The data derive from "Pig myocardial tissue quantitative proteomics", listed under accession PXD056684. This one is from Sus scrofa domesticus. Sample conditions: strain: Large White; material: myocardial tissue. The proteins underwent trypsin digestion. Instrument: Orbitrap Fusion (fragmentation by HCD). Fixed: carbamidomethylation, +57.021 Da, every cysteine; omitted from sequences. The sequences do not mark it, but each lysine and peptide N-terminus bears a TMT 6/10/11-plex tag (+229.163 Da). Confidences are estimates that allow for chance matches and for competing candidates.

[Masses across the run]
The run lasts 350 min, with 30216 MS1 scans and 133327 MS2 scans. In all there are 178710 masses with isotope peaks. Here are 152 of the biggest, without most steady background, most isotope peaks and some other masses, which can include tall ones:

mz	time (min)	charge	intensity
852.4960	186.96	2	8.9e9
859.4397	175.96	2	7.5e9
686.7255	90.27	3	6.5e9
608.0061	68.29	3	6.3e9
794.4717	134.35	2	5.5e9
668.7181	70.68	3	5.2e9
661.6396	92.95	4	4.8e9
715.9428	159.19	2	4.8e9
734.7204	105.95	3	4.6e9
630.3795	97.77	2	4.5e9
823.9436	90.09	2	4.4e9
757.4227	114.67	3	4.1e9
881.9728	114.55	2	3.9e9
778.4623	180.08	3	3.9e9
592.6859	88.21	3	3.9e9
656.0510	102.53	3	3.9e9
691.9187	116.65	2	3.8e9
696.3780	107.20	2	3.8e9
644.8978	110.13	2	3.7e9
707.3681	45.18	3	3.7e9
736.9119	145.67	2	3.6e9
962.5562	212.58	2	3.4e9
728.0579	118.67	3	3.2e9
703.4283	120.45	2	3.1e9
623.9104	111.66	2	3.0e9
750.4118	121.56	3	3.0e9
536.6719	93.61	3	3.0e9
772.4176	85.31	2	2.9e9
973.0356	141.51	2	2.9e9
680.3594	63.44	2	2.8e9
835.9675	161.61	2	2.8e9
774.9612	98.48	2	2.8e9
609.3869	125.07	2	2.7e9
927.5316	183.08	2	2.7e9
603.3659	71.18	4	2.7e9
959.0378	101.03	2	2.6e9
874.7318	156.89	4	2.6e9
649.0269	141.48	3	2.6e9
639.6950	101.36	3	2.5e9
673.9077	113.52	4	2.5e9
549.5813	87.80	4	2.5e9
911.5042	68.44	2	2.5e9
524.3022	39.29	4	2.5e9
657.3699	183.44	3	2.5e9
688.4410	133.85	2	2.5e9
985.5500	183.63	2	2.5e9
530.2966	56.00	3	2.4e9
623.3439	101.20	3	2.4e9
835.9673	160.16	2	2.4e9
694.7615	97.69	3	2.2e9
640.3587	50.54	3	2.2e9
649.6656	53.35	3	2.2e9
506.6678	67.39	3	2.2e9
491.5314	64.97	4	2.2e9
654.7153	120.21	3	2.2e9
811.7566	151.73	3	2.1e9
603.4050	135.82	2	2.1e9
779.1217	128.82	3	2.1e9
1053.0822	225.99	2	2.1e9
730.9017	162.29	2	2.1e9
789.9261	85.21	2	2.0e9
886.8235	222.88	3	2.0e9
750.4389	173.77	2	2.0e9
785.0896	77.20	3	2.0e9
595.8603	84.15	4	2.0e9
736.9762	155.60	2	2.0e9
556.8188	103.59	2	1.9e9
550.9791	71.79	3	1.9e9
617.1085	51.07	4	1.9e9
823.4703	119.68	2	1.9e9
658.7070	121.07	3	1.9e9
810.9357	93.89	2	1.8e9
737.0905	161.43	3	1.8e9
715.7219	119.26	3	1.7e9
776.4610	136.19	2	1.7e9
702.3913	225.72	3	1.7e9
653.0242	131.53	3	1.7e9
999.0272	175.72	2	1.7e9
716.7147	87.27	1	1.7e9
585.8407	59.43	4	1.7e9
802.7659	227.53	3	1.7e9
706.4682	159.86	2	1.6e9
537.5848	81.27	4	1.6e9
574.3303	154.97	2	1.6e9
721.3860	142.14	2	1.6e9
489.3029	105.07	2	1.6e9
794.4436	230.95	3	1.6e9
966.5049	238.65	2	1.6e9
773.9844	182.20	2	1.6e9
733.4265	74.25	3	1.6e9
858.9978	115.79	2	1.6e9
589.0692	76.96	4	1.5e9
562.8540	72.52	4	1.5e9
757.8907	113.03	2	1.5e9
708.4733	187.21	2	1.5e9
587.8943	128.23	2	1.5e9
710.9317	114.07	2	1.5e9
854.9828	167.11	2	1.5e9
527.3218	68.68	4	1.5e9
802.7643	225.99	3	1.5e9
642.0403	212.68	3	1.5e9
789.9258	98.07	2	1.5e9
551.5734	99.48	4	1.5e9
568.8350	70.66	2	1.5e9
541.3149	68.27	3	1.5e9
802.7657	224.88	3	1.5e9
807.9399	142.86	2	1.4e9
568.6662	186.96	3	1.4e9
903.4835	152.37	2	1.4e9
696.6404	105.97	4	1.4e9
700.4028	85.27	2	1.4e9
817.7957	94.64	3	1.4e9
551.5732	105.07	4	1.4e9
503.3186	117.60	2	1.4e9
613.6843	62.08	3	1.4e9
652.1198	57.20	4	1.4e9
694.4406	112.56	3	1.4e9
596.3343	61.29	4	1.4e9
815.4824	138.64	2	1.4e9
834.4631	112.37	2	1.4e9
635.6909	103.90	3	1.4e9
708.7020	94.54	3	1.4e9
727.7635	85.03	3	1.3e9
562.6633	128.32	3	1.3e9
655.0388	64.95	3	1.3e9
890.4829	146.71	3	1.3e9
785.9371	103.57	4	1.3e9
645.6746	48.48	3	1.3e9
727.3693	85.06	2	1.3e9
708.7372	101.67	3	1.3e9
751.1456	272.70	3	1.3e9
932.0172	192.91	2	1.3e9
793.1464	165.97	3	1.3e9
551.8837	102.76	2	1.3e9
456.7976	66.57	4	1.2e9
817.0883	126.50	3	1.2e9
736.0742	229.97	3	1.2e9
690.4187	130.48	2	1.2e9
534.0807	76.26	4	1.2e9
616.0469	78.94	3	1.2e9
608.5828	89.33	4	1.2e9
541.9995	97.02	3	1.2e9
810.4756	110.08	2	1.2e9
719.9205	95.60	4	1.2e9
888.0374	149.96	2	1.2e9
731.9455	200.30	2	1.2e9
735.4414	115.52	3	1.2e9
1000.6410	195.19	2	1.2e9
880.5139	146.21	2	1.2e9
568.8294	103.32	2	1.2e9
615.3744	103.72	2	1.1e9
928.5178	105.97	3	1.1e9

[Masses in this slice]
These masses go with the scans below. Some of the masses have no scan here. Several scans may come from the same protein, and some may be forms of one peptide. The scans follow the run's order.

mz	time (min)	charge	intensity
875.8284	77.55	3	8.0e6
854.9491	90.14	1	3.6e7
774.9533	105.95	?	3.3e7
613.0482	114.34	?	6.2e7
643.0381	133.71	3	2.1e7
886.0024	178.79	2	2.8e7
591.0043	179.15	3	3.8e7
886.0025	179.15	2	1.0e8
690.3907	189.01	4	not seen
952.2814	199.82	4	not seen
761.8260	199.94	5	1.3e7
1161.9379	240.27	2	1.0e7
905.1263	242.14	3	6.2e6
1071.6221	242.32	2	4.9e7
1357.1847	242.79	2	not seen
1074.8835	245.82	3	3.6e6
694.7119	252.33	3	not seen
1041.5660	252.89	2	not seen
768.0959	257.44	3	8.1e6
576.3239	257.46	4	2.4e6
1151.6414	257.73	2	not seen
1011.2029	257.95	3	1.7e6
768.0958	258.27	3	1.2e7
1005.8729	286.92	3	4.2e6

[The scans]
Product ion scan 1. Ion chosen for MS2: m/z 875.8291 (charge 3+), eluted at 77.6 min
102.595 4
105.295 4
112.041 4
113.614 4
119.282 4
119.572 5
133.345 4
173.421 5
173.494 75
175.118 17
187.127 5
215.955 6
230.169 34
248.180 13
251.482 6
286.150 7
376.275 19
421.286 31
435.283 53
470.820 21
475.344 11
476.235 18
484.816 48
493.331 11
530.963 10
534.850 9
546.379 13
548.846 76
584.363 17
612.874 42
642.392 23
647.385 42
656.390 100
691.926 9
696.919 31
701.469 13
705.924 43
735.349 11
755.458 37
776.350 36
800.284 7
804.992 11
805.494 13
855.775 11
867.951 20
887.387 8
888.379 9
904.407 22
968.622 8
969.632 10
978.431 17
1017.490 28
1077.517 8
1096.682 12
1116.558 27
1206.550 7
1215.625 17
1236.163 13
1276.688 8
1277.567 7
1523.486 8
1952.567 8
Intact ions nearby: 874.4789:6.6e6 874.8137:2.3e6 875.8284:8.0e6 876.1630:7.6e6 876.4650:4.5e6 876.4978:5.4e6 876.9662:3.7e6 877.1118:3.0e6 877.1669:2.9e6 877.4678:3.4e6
Peak identities:
y1 +R	175.118
y7	776.350
y8 +Q	904.407
y9 +L	1017.490
y10 +V	1116.558
y11 +V	1215.625
b2 +KN	701.469
b4 2+ +PA	435.283
b5 +V	968.622
b5 2+	484.816
b6 +Q	1096.682
b6 2+	548.846
b7 2+ +A	584.363
b8 2+ +G	612.874
b9 2+ +S	656.390
b10 2+ +V	705.924
b11 2+ +V	755.458
b12 2+ +V	804.992
y2-NH3	286.150
y8-NH3	887.387
b9-H2O 2+	647.385
b10-H2O 2+	696.919
whole tag	230.169
b12 2+ iso1	805.494
b5 iso1	969.632
Best hit: KNPAVQAGSVVVLQGGEETQR [0.99]
Likely also present: MDSTANEVEAVK [z=2] - y1 376.275, y2 475.344, b2 476.235, y3 546.379, b5 735.349, b7 978.431, b9 1206.550, y10 1276.688

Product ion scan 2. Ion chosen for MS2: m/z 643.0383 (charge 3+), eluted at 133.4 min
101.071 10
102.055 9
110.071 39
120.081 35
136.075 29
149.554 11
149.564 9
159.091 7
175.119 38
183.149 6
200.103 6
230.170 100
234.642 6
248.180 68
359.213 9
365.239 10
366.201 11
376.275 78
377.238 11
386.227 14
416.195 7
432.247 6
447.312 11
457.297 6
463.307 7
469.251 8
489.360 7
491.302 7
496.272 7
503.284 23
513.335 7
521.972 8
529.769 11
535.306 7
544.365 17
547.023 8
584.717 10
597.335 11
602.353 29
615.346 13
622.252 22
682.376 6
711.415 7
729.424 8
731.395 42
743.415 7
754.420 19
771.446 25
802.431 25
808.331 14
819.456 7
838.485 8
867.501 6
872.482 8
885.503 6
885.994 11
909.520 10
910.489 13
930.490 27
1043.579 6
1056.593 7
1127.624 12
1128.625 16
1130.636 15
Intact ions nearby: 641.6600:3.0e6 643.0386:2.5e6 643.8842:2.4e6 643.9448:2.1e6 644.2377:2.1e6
Peak identities:
y1 +R	175.119
y6	771.446
y6 2+	386.227
b2 +MA	432.247
b3 +A	503.284
b4 +V	602.353
b5 +E	731.395
b6 +A	802.431
b7 +Q	930.490
b8 +L	1043.579
y6-NH3	754.420
y7-NH3	867.501
internal PETLR	597.335
imm(Q)	101.071
imm(E)	102.055
whole tag	230.170
Best hit: MAAVEAQLLPETLRR [0.99]

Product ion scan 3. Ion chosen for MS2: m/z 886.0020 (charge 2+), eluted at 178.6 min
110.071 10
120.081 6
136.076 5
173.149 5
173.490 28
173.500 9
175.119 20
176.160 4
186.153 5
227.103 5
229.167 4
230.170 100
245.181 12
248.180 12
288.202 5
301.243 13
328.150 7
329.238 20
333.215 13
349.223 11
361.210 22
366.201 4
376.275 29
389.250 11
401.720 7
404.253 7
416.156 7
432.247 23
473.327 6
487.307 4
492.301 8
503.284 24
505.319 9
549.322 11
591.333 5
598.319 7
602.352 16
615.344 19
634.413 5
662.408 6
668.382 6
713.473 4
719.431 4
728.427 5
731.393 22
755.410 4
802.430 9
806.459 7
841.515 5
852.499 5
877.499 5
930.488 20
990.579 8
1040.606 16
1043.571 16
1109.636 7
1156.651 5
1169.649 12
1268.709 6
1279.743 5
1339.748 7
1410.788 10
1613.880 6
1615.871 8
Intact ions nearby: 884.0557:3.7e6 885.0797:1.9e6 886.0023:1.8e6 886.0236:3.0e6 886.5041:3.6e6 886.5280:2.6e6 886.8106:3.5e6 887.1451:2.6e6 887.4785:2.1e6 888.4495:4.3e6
Relative to scan 2, this peptide measures about 156.10 Da lighter. The peaks in common include that scan's b2, b3, b4, b5, b6, b7, b8 and y1. Moved by the same mass: scan 2's y6 to 615.344 (y5 here).
Peak identities:
y1 +R	175.119
y2 +L	288.202
y3 +T	389.250
y5 +PE	615.344
y6 +L	728.427
y7 +L	841.515
y9 +AQ	1040.606
y10 +E	1169.649
y11 +V	1268.709
y12 +A	1339.748
y13 +A	1410.788
b1 +M	361.210
b2 +A	432.247
b3 +A	503.284
b4 +V	602.352
b5 +E	731.393
b6 +A	802.430
b7 +Q	930.488
b8 +L	1043.571
b9 +L	1156.651
y5-NH3	598.319
a1	333.215
a2	404.253
internal PE	227.103
internal PET	328.150
whole tag	230.170
Best hit: MAAVEAQLLPETLR [0.99]

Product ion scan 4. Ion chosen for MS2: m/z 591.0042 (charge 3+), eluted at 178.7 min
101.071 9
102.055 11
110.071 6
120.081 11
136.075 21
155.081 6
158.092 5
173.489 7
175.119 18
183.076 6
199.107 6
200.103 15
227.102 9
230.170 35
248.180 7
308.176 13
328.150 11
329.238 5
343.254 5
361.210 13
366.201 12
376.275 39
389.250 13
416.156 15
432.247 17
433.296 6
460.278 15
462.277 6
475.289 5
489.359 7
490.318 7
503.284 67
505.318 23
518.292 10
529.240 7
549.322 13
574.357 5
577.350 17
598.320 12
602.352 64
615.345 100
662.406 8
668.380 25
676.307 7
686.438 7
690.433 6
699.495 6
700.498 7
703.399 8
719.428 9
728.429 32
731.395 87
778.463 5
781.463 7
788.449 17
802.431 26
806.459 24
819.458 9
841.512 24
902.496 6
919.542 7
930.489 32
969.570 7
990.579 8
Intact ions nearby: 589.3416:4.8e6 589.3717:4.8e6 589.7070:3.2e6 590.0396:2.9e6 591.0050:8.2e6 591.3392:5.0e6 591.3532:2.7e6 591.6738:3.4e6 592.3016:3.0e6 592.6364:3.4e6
Same neutral mass as scan 3, in a different charge state and at about the same time. Shared peaks include that scan's b5, b6, b7, y1, y3, y5, y6 and y7.
Peak identities:
y1 +R	175.119
y3 +TL	389.250
y4 +E	518.292
y5 +P	615.345
y5 2+	308.176
y6 +L	728.429
y7 +L	841.512
y8 +Q	969.570
b1 +M	361.210
b2 +A	432.247
b3 +A	503.284
b4 +V	602.352
b5 +E	731.395
b6 +A	802.431
b7 +Q	930.489
y1-NH3	158.092
y5-NH3	598.320
a3	475.289
a4	574.357
a5	703.399
a7	902.496
internal PE-CO	199.107
internal AQ	200.103
internal PE	227.102
internal PET	328.150
imm(Q)	101.071
imm(E)	102.055
whole tag	230.170
Best hit: MAAVEAQLLPETLR [0.99]

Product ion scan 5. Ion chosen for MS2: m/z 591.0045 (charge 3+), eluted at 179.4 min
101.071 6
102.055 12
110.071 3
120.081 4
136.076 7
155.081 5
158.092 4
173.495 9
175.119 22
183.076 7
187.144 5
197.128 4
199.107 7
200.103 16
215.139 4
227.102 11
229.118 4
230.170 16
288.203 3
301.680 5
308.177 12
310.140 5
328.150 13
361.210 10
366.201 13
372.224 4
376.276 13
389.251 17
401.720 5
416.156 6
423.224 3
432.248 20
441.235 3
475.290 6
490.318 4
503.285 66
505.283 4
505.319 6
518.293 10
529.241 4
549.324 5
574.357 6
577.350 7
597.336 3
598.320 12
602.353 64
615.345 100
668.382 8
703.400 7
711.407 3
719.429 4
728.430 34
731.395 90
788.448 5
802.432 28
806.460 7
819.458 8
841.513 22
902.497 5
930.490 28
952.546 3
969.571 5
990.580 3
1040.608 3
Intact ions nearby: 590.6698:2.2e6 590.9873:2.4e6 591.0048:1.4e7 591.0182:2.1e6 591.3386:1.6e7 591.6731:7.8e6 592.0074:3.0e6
The same precursor as scan 4. The peaks in common include that scan's y1, y3, y4, y5, y5 2+, y6, y7 and y8.
Peak identities:
y1 +R	175.119
y2 +L	288.203
y3 +T	389.251
y4 +E	518.293
y5 +P	615.345
y5 2+	308.177
y6 +L	728.430
y7 +L	841.513
y8 +Q	969.571
y9 +A	1040.608
b1 +M	361.210
b2 +A	432.248
b3 +A	503.285
b4 +V	602.353
b5 +E	731.395
b6 +A	802.432
b7 +Q	930.490
y1-NH3	158.092
y3-NH3	372.224
y5-H2O	597.336
y5-NH3	598.320
y6-NH3	711.407
y8-NH3	952.546
a3	475.290
a4	574.357
a5	703.400
a7	902.497
internal TL-CO	187.144
internal TL-H2O	197.128
internal PE-CO	199.107
internal AQ	200.103
internal TL	215.139
internal PE	227.102
internal VE	229.118
internal PET-H2O	310.140
internal PET	328.150
internal LPET	441.235
imm(Q)	101.071
imm(E)	102.055
whole tag	230.170
Best hit: MAAVEAQLLPETLR [0.99]

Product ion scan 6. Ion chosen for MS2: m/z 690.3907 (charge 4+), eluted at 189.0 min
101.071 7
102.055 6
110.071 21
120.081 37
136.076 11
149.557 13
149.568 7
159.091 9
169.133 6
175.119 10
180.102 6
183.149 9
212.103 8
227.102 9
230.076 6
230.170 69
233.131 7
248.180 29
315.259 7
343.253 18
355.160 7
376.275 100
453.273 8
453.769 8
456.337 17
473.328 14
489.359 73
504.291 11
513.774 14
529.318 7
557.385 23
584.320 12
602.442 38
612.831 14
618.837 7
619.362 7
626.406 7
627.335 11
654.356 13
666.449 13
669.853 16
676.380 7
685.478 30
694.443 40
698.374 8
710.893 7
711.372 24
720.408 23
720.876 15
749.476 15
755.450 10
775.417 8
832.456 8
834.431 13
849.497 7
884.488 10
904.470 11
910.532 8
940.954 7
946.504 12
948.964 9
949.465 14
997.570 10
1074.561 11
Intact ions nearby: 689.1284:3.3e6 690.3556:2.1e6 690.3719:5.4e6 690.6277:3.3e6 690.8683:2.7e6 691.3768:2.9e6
Peak identities: none made
Best hit: unknown

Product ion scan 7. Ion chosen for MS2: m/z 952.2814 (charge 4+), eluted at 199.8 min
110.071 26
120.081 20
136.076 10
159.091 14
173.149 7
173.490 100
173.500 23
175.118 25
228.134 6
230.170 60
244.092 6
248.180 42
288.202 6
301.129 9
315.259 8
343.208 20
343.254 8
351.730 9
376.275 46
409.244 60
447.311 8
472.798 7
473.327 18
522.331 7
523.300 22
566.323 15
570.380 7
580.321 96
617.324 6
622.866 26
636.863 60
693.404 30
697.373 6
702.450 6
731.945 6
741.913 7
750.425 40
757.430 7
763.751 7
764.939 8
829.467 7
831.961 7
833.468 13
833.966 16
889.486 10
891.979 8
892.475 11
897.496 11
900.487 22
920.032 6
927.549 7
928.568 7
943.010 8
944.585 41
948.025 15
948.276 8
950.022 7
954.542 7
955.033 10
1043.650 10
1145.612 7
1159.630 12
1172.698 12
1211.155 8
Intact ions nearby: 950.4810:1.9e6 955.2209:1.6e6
Peak identities:
y1 +R	175.118
y3 +PA	343.208
y6 +PFK	944.585
y6 2+	472.798
y7 +V	1043.650
y7 2+	522.331
y8 +E	1172.698
y11 2+ +ENI	764.939
y12 2+ +H	833.468
y13 2+ +Q	897.496
b2 +KD	702.450
b2 2+	351.730
b3 2+ +D	409.244
b5 2+ +VE	523.300
b6 +N	1159.630
b6 2+	580.321
b7 2+ +I	636.863
b8 2+ +L	693.404
b9 2+ +N	750.425
b11 2+ +WN	900.487
b12 2+ +V	950.022
b9-NH3 2+	741.913
b11-NH3 2+	891.979
internal NI	228.134
internal EN	244.092
internal NW	301.129
imm(H)	110.071
imm(F)	120.081
imm(W)	159.091
whole tag	230.170
y12 2+ iso1	833.966
b11-NH3 2+ iso1	892.475
Best hit: KDDVENILNWNVLQHENIEVPFKPAR as its M+1 isotope [0.99]

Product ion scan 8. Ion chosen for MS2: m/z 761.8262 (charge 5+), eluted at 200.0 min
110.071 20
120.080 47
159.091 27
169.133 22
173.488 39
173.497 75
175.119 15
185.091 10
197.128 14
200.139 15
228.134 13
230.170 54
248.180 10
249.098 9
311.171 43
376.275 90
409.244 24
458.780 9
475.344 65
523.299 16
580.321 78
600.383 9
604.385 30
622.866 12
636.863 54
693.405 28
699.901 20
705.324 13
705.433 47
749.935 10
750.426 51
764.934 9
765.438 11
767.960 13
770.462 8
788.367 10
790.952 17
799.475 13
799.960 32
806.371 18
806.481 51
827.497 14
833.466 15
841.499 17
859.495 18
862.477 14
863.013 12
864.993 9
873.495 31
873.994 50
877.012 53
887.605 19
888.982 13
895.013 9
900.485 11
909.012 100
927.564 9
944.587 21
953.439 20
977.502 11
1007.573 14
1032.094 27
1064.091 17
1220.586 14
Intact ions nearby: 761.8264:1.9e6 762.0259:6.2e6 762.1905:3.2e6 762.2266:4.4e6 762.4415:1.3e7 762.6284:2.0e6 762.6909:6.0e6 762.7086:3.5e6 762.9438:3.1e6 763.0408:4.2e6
Peak identities:
y1 +R	175.119
y6	944.587
y11 2+	764.934
y12 2+ +H	833.466
b3 2+ +KDD	409.244
b4 2+ +V	458.780
b5 2+ +E	523.299
b6 2+ +N	580.321
b7 2+ +I	636.863
b8 2+ +L	693.405
b9 2+ +N	750.426
b11 2+ +WN	900.485
y6-NH3	927.564
y13-NH3 2+	888.982
b3-H2O	799.475
imm(H)	110.071
imm(F)	120.080
imm(W)	159.091
whole tag	230.170
y11 2+ iso1	765.438
Best hit: KDDVENILNWNVLQHENIEVPFKPAR [0.90]

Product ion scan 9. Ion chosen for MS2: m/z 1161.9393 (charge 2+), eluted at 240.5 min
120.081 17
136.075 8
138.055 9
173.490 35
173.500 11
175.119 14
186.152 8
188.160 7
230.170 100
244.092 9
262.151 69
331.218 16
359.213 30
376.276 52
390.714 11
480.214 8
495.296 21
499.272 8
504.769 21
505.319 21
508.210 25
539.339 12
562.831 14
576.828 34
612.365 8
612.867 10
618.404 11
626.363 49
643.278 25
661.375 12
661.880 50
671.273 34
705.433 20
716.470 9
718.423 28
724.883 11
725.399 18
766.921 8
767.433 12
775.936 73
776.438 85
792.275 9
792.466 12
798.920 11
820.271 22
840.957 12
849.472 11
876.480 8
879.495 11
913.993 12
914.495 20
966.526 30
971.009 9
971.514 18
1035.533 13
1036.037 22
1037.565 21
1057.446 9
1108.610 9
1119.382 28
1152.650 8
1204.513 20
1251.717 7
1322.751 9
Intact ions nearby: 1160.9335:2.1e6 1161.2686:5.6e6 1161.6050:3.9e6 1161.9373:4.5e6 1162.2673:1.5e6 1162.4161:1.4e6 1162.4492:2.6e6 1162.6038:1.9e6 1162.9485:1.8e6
Peak identities: none made
Best hit: unidentified
A peptide near this m/z would explain some peaks: EKLCYVALDFENEMATAASSSSLEK [z=3] - y1 376.276, y2 505.319, y3 618.404, y4 705.433, b2 716.470, y5 792.466, y6 879.495, y7 966.526, y8 1037.565, y9 1108.610, b5 1152.650, b6 1251.717, b7 1322.751

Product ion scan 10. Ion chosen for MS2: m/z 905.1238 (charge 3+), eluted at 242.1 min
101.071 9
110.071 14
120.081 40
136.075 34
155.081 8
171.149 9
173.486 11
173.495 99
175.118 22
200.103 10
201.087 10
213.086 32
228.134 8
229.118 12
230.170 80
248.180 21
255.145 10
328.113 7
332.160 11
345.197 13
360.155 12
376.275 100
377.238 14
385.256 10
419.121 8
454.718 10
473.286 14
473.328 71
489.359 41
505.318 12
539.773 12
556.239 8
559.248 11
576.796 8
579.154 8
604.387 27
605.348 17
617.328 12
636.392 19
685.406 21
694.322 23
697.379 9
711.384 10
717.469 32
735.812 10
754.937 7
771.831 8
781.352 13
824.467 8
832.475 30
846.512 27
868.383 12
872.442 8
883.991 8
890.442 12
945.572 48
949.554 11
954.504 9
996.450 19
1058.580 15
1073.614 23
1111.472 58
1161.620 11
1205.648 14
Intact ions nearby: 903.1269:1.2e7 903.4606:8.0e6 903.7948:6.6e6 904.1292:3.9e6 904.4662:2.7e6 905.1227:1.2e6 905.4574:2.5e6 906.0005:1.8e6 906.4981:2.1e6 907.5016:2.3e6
Peak identities:
y1 +K	376.275
y2 +L	489.359
y3 +D	604.387
y4 +L	717.469
y5 +E	846.512
y6 +V	945.572
b1 +D	345.197
b4 +FSD	694.322
b5 +S	781.352
b6 +S	868.383
b7 +Q	996.450
b8 +D	1111.472
internal DPD	328.113
internal PDF	360.155
internal PDFAQ	559.248
imm(Q)	101.071
imm(F)	120.081
whole tag	230.170
Best hit: DFSDSSQDPDFAQVVELDLK [0.99]

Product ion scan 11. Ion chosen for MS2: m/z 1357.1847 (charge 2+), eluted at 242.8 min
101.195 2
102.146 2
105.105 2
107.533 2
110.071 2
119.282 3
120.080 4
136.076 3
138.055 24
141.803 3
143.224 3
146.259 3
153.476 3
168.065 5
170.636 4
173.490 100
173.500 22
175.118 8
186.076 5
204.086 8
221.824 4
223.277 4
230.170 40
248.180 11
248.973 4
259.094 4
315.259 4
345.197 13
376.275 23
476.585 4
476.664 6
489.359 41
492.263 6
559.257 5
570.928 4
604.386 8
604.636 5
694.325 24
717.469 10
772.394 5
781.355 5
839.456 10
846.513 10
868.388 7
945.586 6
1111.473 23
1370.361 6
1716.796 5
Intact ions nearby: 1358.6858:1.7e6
Same neutral mass as scan 10, in a different charge state. Recurring here: scan 10's b6, b8, y1, y2, y3, y4, y5 and y6.
Peak identities:
y1 +K	376.275
y2 +L	489.359
y3 +D	604.386
y4 +L	717.469
y5 +E	846.513
y6 +V	945.586
b1 +D	345.197
b2 +F	492.263
b4 +SD	694.325
b5 +S	781.355
b6 +S	868.388
b8 +QD	1111.473
imm(F)	120.080
whole tag	230.170
Best hit: DFSDSSQDPDFAQVVELDLK [0.99]

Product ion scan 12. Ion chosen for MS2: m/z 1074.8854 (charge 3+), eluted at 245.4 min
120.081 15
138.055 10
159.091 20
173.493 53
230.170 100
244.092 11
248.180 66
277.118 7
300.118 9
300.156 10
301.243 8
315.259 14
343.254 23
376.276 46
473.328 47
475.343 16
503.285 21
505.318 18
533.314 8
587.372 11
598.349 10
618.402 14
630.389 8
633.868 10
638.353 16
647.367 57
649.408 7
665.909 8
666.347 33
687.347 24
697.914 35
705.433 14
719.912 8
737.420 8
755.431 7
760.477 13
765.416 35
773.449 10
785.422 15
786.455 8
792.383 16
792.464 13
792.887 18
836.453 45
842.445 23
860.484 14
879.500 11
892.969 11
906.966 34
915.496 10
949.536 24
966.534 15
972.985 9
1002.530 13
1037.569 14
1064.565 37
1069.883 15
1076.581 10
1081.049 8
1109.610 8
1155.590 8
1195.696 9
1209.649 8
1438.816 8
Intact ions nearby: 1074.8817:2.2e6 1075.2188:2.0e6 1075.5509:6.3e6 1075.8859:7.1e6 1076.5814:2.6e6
Peak identities:
y1 +K	376.276
y2 +P	473.328
y3 +N	587.372
y4 +W	773.449
y5 +S	860.484
b1 +I	343.254
b5	786.455
b6 +E	915.496
b7 +S	1002.530
a1	315.259
imm(W)	159.091
whole tag	230.170
Best hit: IETVNESWNALEAPSDTLYSWNPK [0.90]

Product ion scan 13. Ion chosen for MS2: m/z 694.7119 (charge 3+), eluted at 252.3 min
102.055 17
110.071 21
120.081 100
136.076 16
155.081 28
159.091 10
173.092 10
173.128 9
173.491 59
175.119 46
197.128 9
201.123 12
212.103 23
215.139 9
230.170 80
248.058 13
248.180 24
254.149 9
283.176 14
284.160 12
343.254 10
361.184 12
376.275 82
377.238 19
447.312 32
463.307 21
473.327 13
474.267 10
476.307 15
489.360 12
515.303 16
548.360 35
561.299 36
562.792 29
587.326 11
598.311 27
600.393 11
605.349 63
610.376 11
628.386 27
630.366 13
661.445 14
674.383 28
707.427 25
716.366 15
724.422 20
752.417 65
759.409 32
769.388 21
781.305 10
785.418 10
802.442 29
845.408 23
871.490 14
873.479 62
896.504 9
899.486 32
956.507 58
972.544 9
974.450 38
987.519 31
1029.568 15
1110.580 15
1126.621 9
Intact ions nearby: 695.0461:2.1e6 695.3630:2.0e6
Peak identities:
y1 +R	175.119
y3 +AD	361.184
y4 +I	474.267
y5 +S	561.299
y6 +L	674.383
y7 +Q	802.442
y8 +A	873.479
y9 +V	972.544
y10 +G	1029.568
y11 +P	1126.621
b1 +F	377.238
b2 +V	476.307
b3 +E	605.349
b4 +F	752.417
b5 +F	899.486
b6 +G	956.507
b8 +PG	1110.580
y7-NH3	785.418
a4	724.422
a5	871.490
internal GPG	212.103
internal PGV	254.149
imm(E)	102.055
imm(F)	120.081
whole tag	230.170
Best hit: FVEFFGPGVAQLSIADR [0.99]
Likely also present: DIGLPNGLTFDPFSK [z=3] - y1 376.275, y2 463.307, b3 515.303, y3 610.376, b4 628.386, y4 707.427, b7 896.504

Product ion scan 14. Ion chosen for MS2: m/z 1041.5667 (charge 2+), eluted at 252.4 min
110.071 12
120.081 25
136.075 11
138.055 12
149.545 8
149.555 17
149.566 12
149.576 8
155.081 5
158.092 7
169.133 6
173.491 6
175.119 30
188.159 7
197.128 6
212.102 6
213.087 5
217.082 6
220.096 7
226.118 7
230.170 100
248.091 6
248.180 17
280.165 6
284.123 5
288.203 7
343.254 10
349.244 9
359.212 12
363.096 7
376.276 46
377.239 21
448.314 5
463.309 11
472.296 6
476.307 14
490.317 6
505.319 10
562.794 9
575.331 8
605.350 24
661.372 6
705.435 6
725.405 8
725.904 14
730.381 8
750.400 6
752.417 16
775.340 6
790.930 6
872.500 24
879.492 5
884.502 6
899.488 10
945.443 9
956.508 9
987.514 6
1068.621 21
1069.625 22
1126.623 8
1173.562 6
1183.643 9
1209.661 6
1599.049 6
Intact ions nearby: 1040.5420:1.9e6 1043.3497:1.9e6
The same neutral mass as scan 13, in a different charge state and at about the same time. Recurring here: scan 13's b1, b2, b3, b4, b5, b6, y1 and y11.
Peak identities:
y1 +R	175.119
y11	1126.623
y12 +G	1183.643
b1 +F	377.239
b2 +V	476.307
b3 +E	605.350
b4 +F	752.417
b5 +F	899.488
b6 +G	956.508
b9 +PGV	1209.661
y1-NH3	158.092
y14-H2O 2+	730.381
a1	349.244
a2	448.314
internal GPG	212.102
imm(F)	120.081
whole tag	230.170
Best hit: FVEFFGPGVAQLSIADR [0.99]

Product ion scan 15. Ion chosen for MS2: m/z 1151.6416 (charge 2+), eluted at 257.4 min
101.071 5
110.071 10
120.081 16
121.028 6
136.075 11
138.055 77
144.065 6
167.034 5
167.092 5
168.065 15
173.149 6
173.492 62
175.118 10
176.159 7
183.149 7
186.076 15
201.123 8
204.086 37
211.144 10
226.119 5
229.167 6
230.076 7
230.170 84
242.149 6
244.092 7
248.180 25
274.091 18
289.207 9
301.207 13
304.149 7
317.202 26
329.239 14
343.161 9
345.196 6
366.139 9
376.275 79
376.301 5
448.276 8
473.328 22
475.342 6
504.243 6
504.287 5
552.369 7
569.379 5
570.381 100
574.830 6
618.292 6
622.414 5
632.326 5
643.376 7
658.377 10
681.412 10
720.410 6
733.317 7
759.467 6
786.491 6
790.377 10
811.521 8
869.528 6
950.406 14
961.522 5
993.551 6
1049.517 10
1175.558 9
Peak identities:
y1 +K	376.275
y2 +P	473.328
y3 +P	570.381
y5 +LQ	811.521
y15 2+	993.551
b1 +S	317.202
b4 +PPF	658.377
b7 +FED	1049.517
y3-H2O	552.369
y4-NH3	681.412
a1	289.207
internal PPFFE	618.292
internal PPFFED	733.317
imm(Q)	101.071
imm(F)	120.081
whole tag	230.170
Best hit: SPPFFEDLTLDLQPPK [0.90]

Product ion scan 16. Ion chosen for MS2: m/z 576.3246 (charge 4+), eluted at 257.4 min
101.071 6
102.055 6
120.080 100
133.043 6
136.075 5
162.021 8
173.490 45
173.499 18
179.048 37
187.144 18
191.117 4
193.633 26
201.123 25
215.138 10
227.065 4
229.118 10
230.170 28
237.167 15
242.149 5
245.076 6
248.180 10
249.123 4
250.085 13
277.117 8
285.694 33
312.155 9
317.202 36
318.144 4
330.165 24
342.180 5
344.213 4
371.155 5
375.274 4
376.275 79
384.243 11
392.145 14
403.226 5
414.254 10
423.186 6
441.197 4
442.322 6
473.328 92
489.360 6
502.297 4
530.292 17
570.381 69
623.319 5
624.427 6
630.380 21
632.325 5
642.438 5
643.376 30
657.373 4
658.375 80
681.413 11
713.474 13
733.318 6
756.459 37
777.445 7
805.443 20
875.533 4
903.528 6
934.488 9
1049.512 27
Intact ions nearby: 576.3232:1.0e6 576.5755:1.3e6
The same neutral mass as scan 15, at another charge and at about the same time. Recurring here: scan 15's b1, b4, b7, y1, y2 and y3.
Peak identities:
y1 +K	376.275
y2 +P	473.328
y2 2+	237.167
y3 +P	570.381
y3 2+	285.694
b1 +S	317.202
b2 +P	414.254
b4 +PF	658.375
b5 +F	805.443
b6 +E	934.488
b7 +D	1049.512
y4-NH3	681.413
a4	630.380
a5	777.445
internal LT-CO	187.144
internal DL-CO	201.123
internal LT	215.138
internal ED-H2O	227.065
internal DL	229.118
internal LQ	242.149
internal ED	245.076
internal FE-CO	249.123
internal FE	277.117
internal DLT-H2O	312.155
internal DLT	330.165
internal PPF	342.180
internal FED	392.145
internal PPFFED	733.318
imm(Q)	101.071
imm(E)	102.055
imm(F)	120.080
whole tag	230.170
Best hit: SPPFFEDLTLDLQPPK [0.99]

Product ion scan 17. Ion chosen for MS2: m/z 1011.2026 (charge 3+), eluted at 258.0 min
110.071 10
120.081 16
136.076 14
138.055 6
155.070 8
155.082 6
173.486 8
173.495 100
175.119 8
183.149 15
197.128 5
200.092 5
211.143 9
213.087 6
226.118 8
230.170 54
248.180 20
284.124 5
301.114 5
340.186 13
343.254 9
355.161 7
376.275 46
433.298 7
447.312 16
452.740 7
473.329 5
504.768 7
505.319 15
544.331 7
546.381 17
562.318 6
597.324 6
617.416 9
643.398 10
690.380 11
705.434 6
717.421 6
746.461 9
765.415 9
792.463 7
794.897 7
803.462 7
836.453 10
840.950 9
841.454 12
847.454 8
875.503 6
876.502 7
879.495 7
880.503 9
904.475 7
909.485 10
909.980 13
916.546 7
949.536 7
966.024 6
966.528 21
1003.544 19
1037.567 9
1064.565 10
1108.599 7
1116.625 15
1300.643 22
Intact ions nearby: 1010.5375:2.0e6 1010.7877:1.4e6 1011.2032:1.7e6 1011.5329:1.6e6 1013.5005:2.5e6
Peak identities:
y1 +R	175.119
y7	717.421
y13	1300.643
y20 2+	1064.565
b3 +SNL	544.331
b4 +V	643.398
b6 +GM(+15.99)	847.454
b7 +G	904.475
b8 +V	1003.544
b9 +I	1116.625
imm(Y)	136.076
whole tag	230.170
Best hit: SNLVGM(+15.99)GVIPLEYLPGENADTLGLTGR [0.90]

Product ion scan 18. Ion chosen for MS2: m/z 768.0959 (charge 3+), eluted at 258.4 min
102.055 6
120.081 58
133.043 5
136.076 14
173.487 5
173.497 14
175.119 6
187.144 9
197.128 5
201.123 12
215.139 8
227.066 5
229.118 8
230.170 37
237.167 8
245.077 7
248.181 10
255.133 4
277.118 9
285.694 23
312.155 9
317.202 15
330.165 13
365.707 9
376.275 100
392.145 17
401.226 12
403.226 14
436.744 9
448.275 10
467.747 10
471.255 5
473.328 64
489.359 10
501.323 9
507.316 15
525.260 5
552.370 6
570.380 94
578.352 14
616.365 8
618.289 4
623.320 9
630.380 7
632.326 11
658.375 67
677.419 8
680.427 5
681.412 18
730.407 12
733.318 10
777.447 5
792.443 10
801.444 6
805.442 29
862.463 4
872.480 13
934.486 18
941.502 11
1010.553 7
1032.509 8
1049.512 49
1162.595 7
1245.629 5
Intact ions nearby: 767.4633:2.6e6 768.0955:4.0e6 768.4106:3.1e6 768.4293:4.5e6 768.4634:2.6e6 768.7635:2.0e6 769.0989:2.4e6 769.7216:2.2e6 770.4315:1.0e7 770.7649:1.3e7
The same neutral mass as scan 15, in a different charge state. Shared peaks include scan 15's b1, b4, b7, y1, y2 and y3.
Peak identities:
y1 +K	376.275
y2 +P	473.328
y2 2+	237.167
y3 +P	570.380
y3 2+	285.694
b1 +S	317.202
b4 +PPF	658.375
b5 +F	805.442
b6 +E	934.486
b7 +D	1049.512
b8 +L	1162.595
y3-H2O	552.370
y4-H2O	680.427
y4-NH3	681.412
b9-H2O	1245.629
a4	630.380
a5	777.447
internal LT-CO	187.144
internal LT-H2O	197.128
internal DL-CO	201.123
internal LT	215.139
internal ED-H2O	227.066
internal DL	229.118
internal ED	245.077
internal FE	277.118
internal DLT-H2O	312.155
internal DLT	330.165
internal FED	392.145
internal PPFFE	618.289
internal PPFFED	733.318
imm(E)	102.055
imm(F)	120.081
whole tag	230.170
Best hit: SPPFFEDLTLDLQPPK [0.99]

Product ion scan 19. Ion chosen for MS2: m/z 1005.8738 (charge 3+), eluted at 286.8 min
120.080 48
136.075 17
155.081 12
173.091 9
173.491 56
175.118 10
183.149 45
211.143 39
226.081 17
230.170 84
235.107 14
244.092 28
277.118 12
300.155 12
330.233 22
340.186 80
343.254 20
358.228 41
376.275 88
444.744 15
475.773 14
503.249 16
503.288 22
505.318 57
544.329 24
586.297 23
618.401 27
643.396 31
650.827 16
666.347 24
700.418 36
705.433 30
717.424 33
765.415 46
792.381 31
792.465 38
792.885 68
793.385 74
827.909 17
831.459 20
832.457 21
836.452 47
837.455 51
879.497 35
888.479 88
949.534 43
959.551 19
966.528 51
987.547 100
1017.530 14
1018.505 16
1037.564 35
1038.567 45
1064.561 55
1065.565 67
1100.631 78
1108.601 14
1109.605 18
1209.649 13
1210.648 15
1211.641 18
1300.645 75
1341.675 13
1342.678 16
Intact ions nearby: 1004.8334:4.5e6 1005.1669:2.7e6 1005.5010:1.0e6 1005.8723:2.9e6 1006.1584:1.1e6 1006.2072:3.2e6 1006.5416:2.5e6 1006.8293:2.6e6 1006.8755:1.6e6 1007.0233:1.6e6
Against scan 17, this peptide measures about 15.99 Da lighter. The peaks in common include scan 17's b3, b4, y1, y7, y13 and y20 2+. Shifted by that mass: that scan's b6 to 831.459, b7 to 888.479, b8 to 987.547, b9 to 1100.631.
Peak identities:
y1 +R	175.118
y5	503.288
y7 +TL	717.424
y8 +D	832.457
y10 +NA	1017.530
y13 +PGE	1300.645
y13 2+	650.827
y20 2+	1064.561
b3 +SNL	544.329
b4 +V	643.396
b5 +G	700.418
b6 +M	831.459
b7 +G	888.479
b8 +V	987.547
b9 +I	1100.631
a8	959.551
internal PLE	340.186
internal PLEY	503.249
imm(Y)	136.075
whole tag	230.170
Best hit: SNLVGMGVIPLEYLPGENADTLGLTGR [0.99]

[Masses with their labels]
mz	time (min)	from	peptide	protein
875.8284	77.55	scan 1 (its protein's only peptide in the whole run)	KNPAVQAGSVVVLQGGEETQR	PEPD (rests on one peptide)
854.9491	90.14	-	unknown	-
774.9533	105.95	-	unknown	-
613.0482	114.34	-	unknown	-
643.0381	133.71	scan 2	MAAVEAQLLPETLRR	Serpin domain-containing protein (A0A287AT48)
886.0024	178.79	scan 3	MAAVEAQLLPETLR	Serpin domain-containing protein (A0A287AT48)
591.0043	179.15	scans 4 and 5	MAAVEAQLLPETLR	Serpin domain-containing protein (A0A287AT48)
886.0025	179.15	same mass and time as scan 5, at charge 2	MAAVEAQLLPETLR	Serpin domain-containing protein (A0A287AT48)
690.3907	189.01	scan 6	unknown	-
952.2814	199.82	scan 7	KDDVENILNWNVLQHENIEVPFKPAR as its M+1 isotope	ACO1
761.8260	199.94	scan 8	KDDVENILNWNVLQHENIEVPFKPAR	ACO1
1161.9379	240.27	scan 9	unknown	-
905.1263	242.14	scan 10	DFSDSSQDPDFAQVVELDLK	ACO1
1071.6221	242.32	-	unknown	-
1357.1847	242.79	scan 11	DFSDSSQDPDFAQVVELDLK	ACO1
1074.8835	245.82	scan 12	IETVNESWNALEAPSDTLYSWNPK	ACO1
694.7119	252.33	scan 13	FVEFFGPGVAQLSIADR	ACO1
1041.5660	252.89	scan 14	FVEFFGPGVAQLSIADR	ACO1
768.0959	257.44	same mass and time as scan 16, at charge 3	SPPFFEDLTLDLQPPK	ACO1
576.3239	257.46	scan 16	SPPFFEDLTLDLQPPK	ACO1
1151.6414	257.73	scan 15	SPPFFEDLTLDLQPPK	ACO1
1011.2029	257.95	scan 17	SNLVGM(+15.99)GVIPLEYLPGENADTLGLTGR	ACO1
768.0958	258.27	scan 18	SPPFFEDLTLDLQPPK	ACO1
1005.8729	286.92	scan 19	SNLVGMGVIPLEYLPGENADTLGLTGR	ACO1

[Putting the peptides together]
- Scans 2, 3, 4 and 5: 2 peptides of Serpin domain-containing protein (LOC100153899, A0A287AT48). These scans cover residues 327-341 of its 463 residues.
- Scans 7, 8, 10, 11, 12, 13, 14, 15, 16, 17, 18 and 19: 6 peptides of Cytoplasmic aconitate hydratase (ACO1, A0A0B8RTY4). These scans cover residues 57-82, 277-293, 345-364, 616-639, 645-660 and 806-832 of its 889 residues.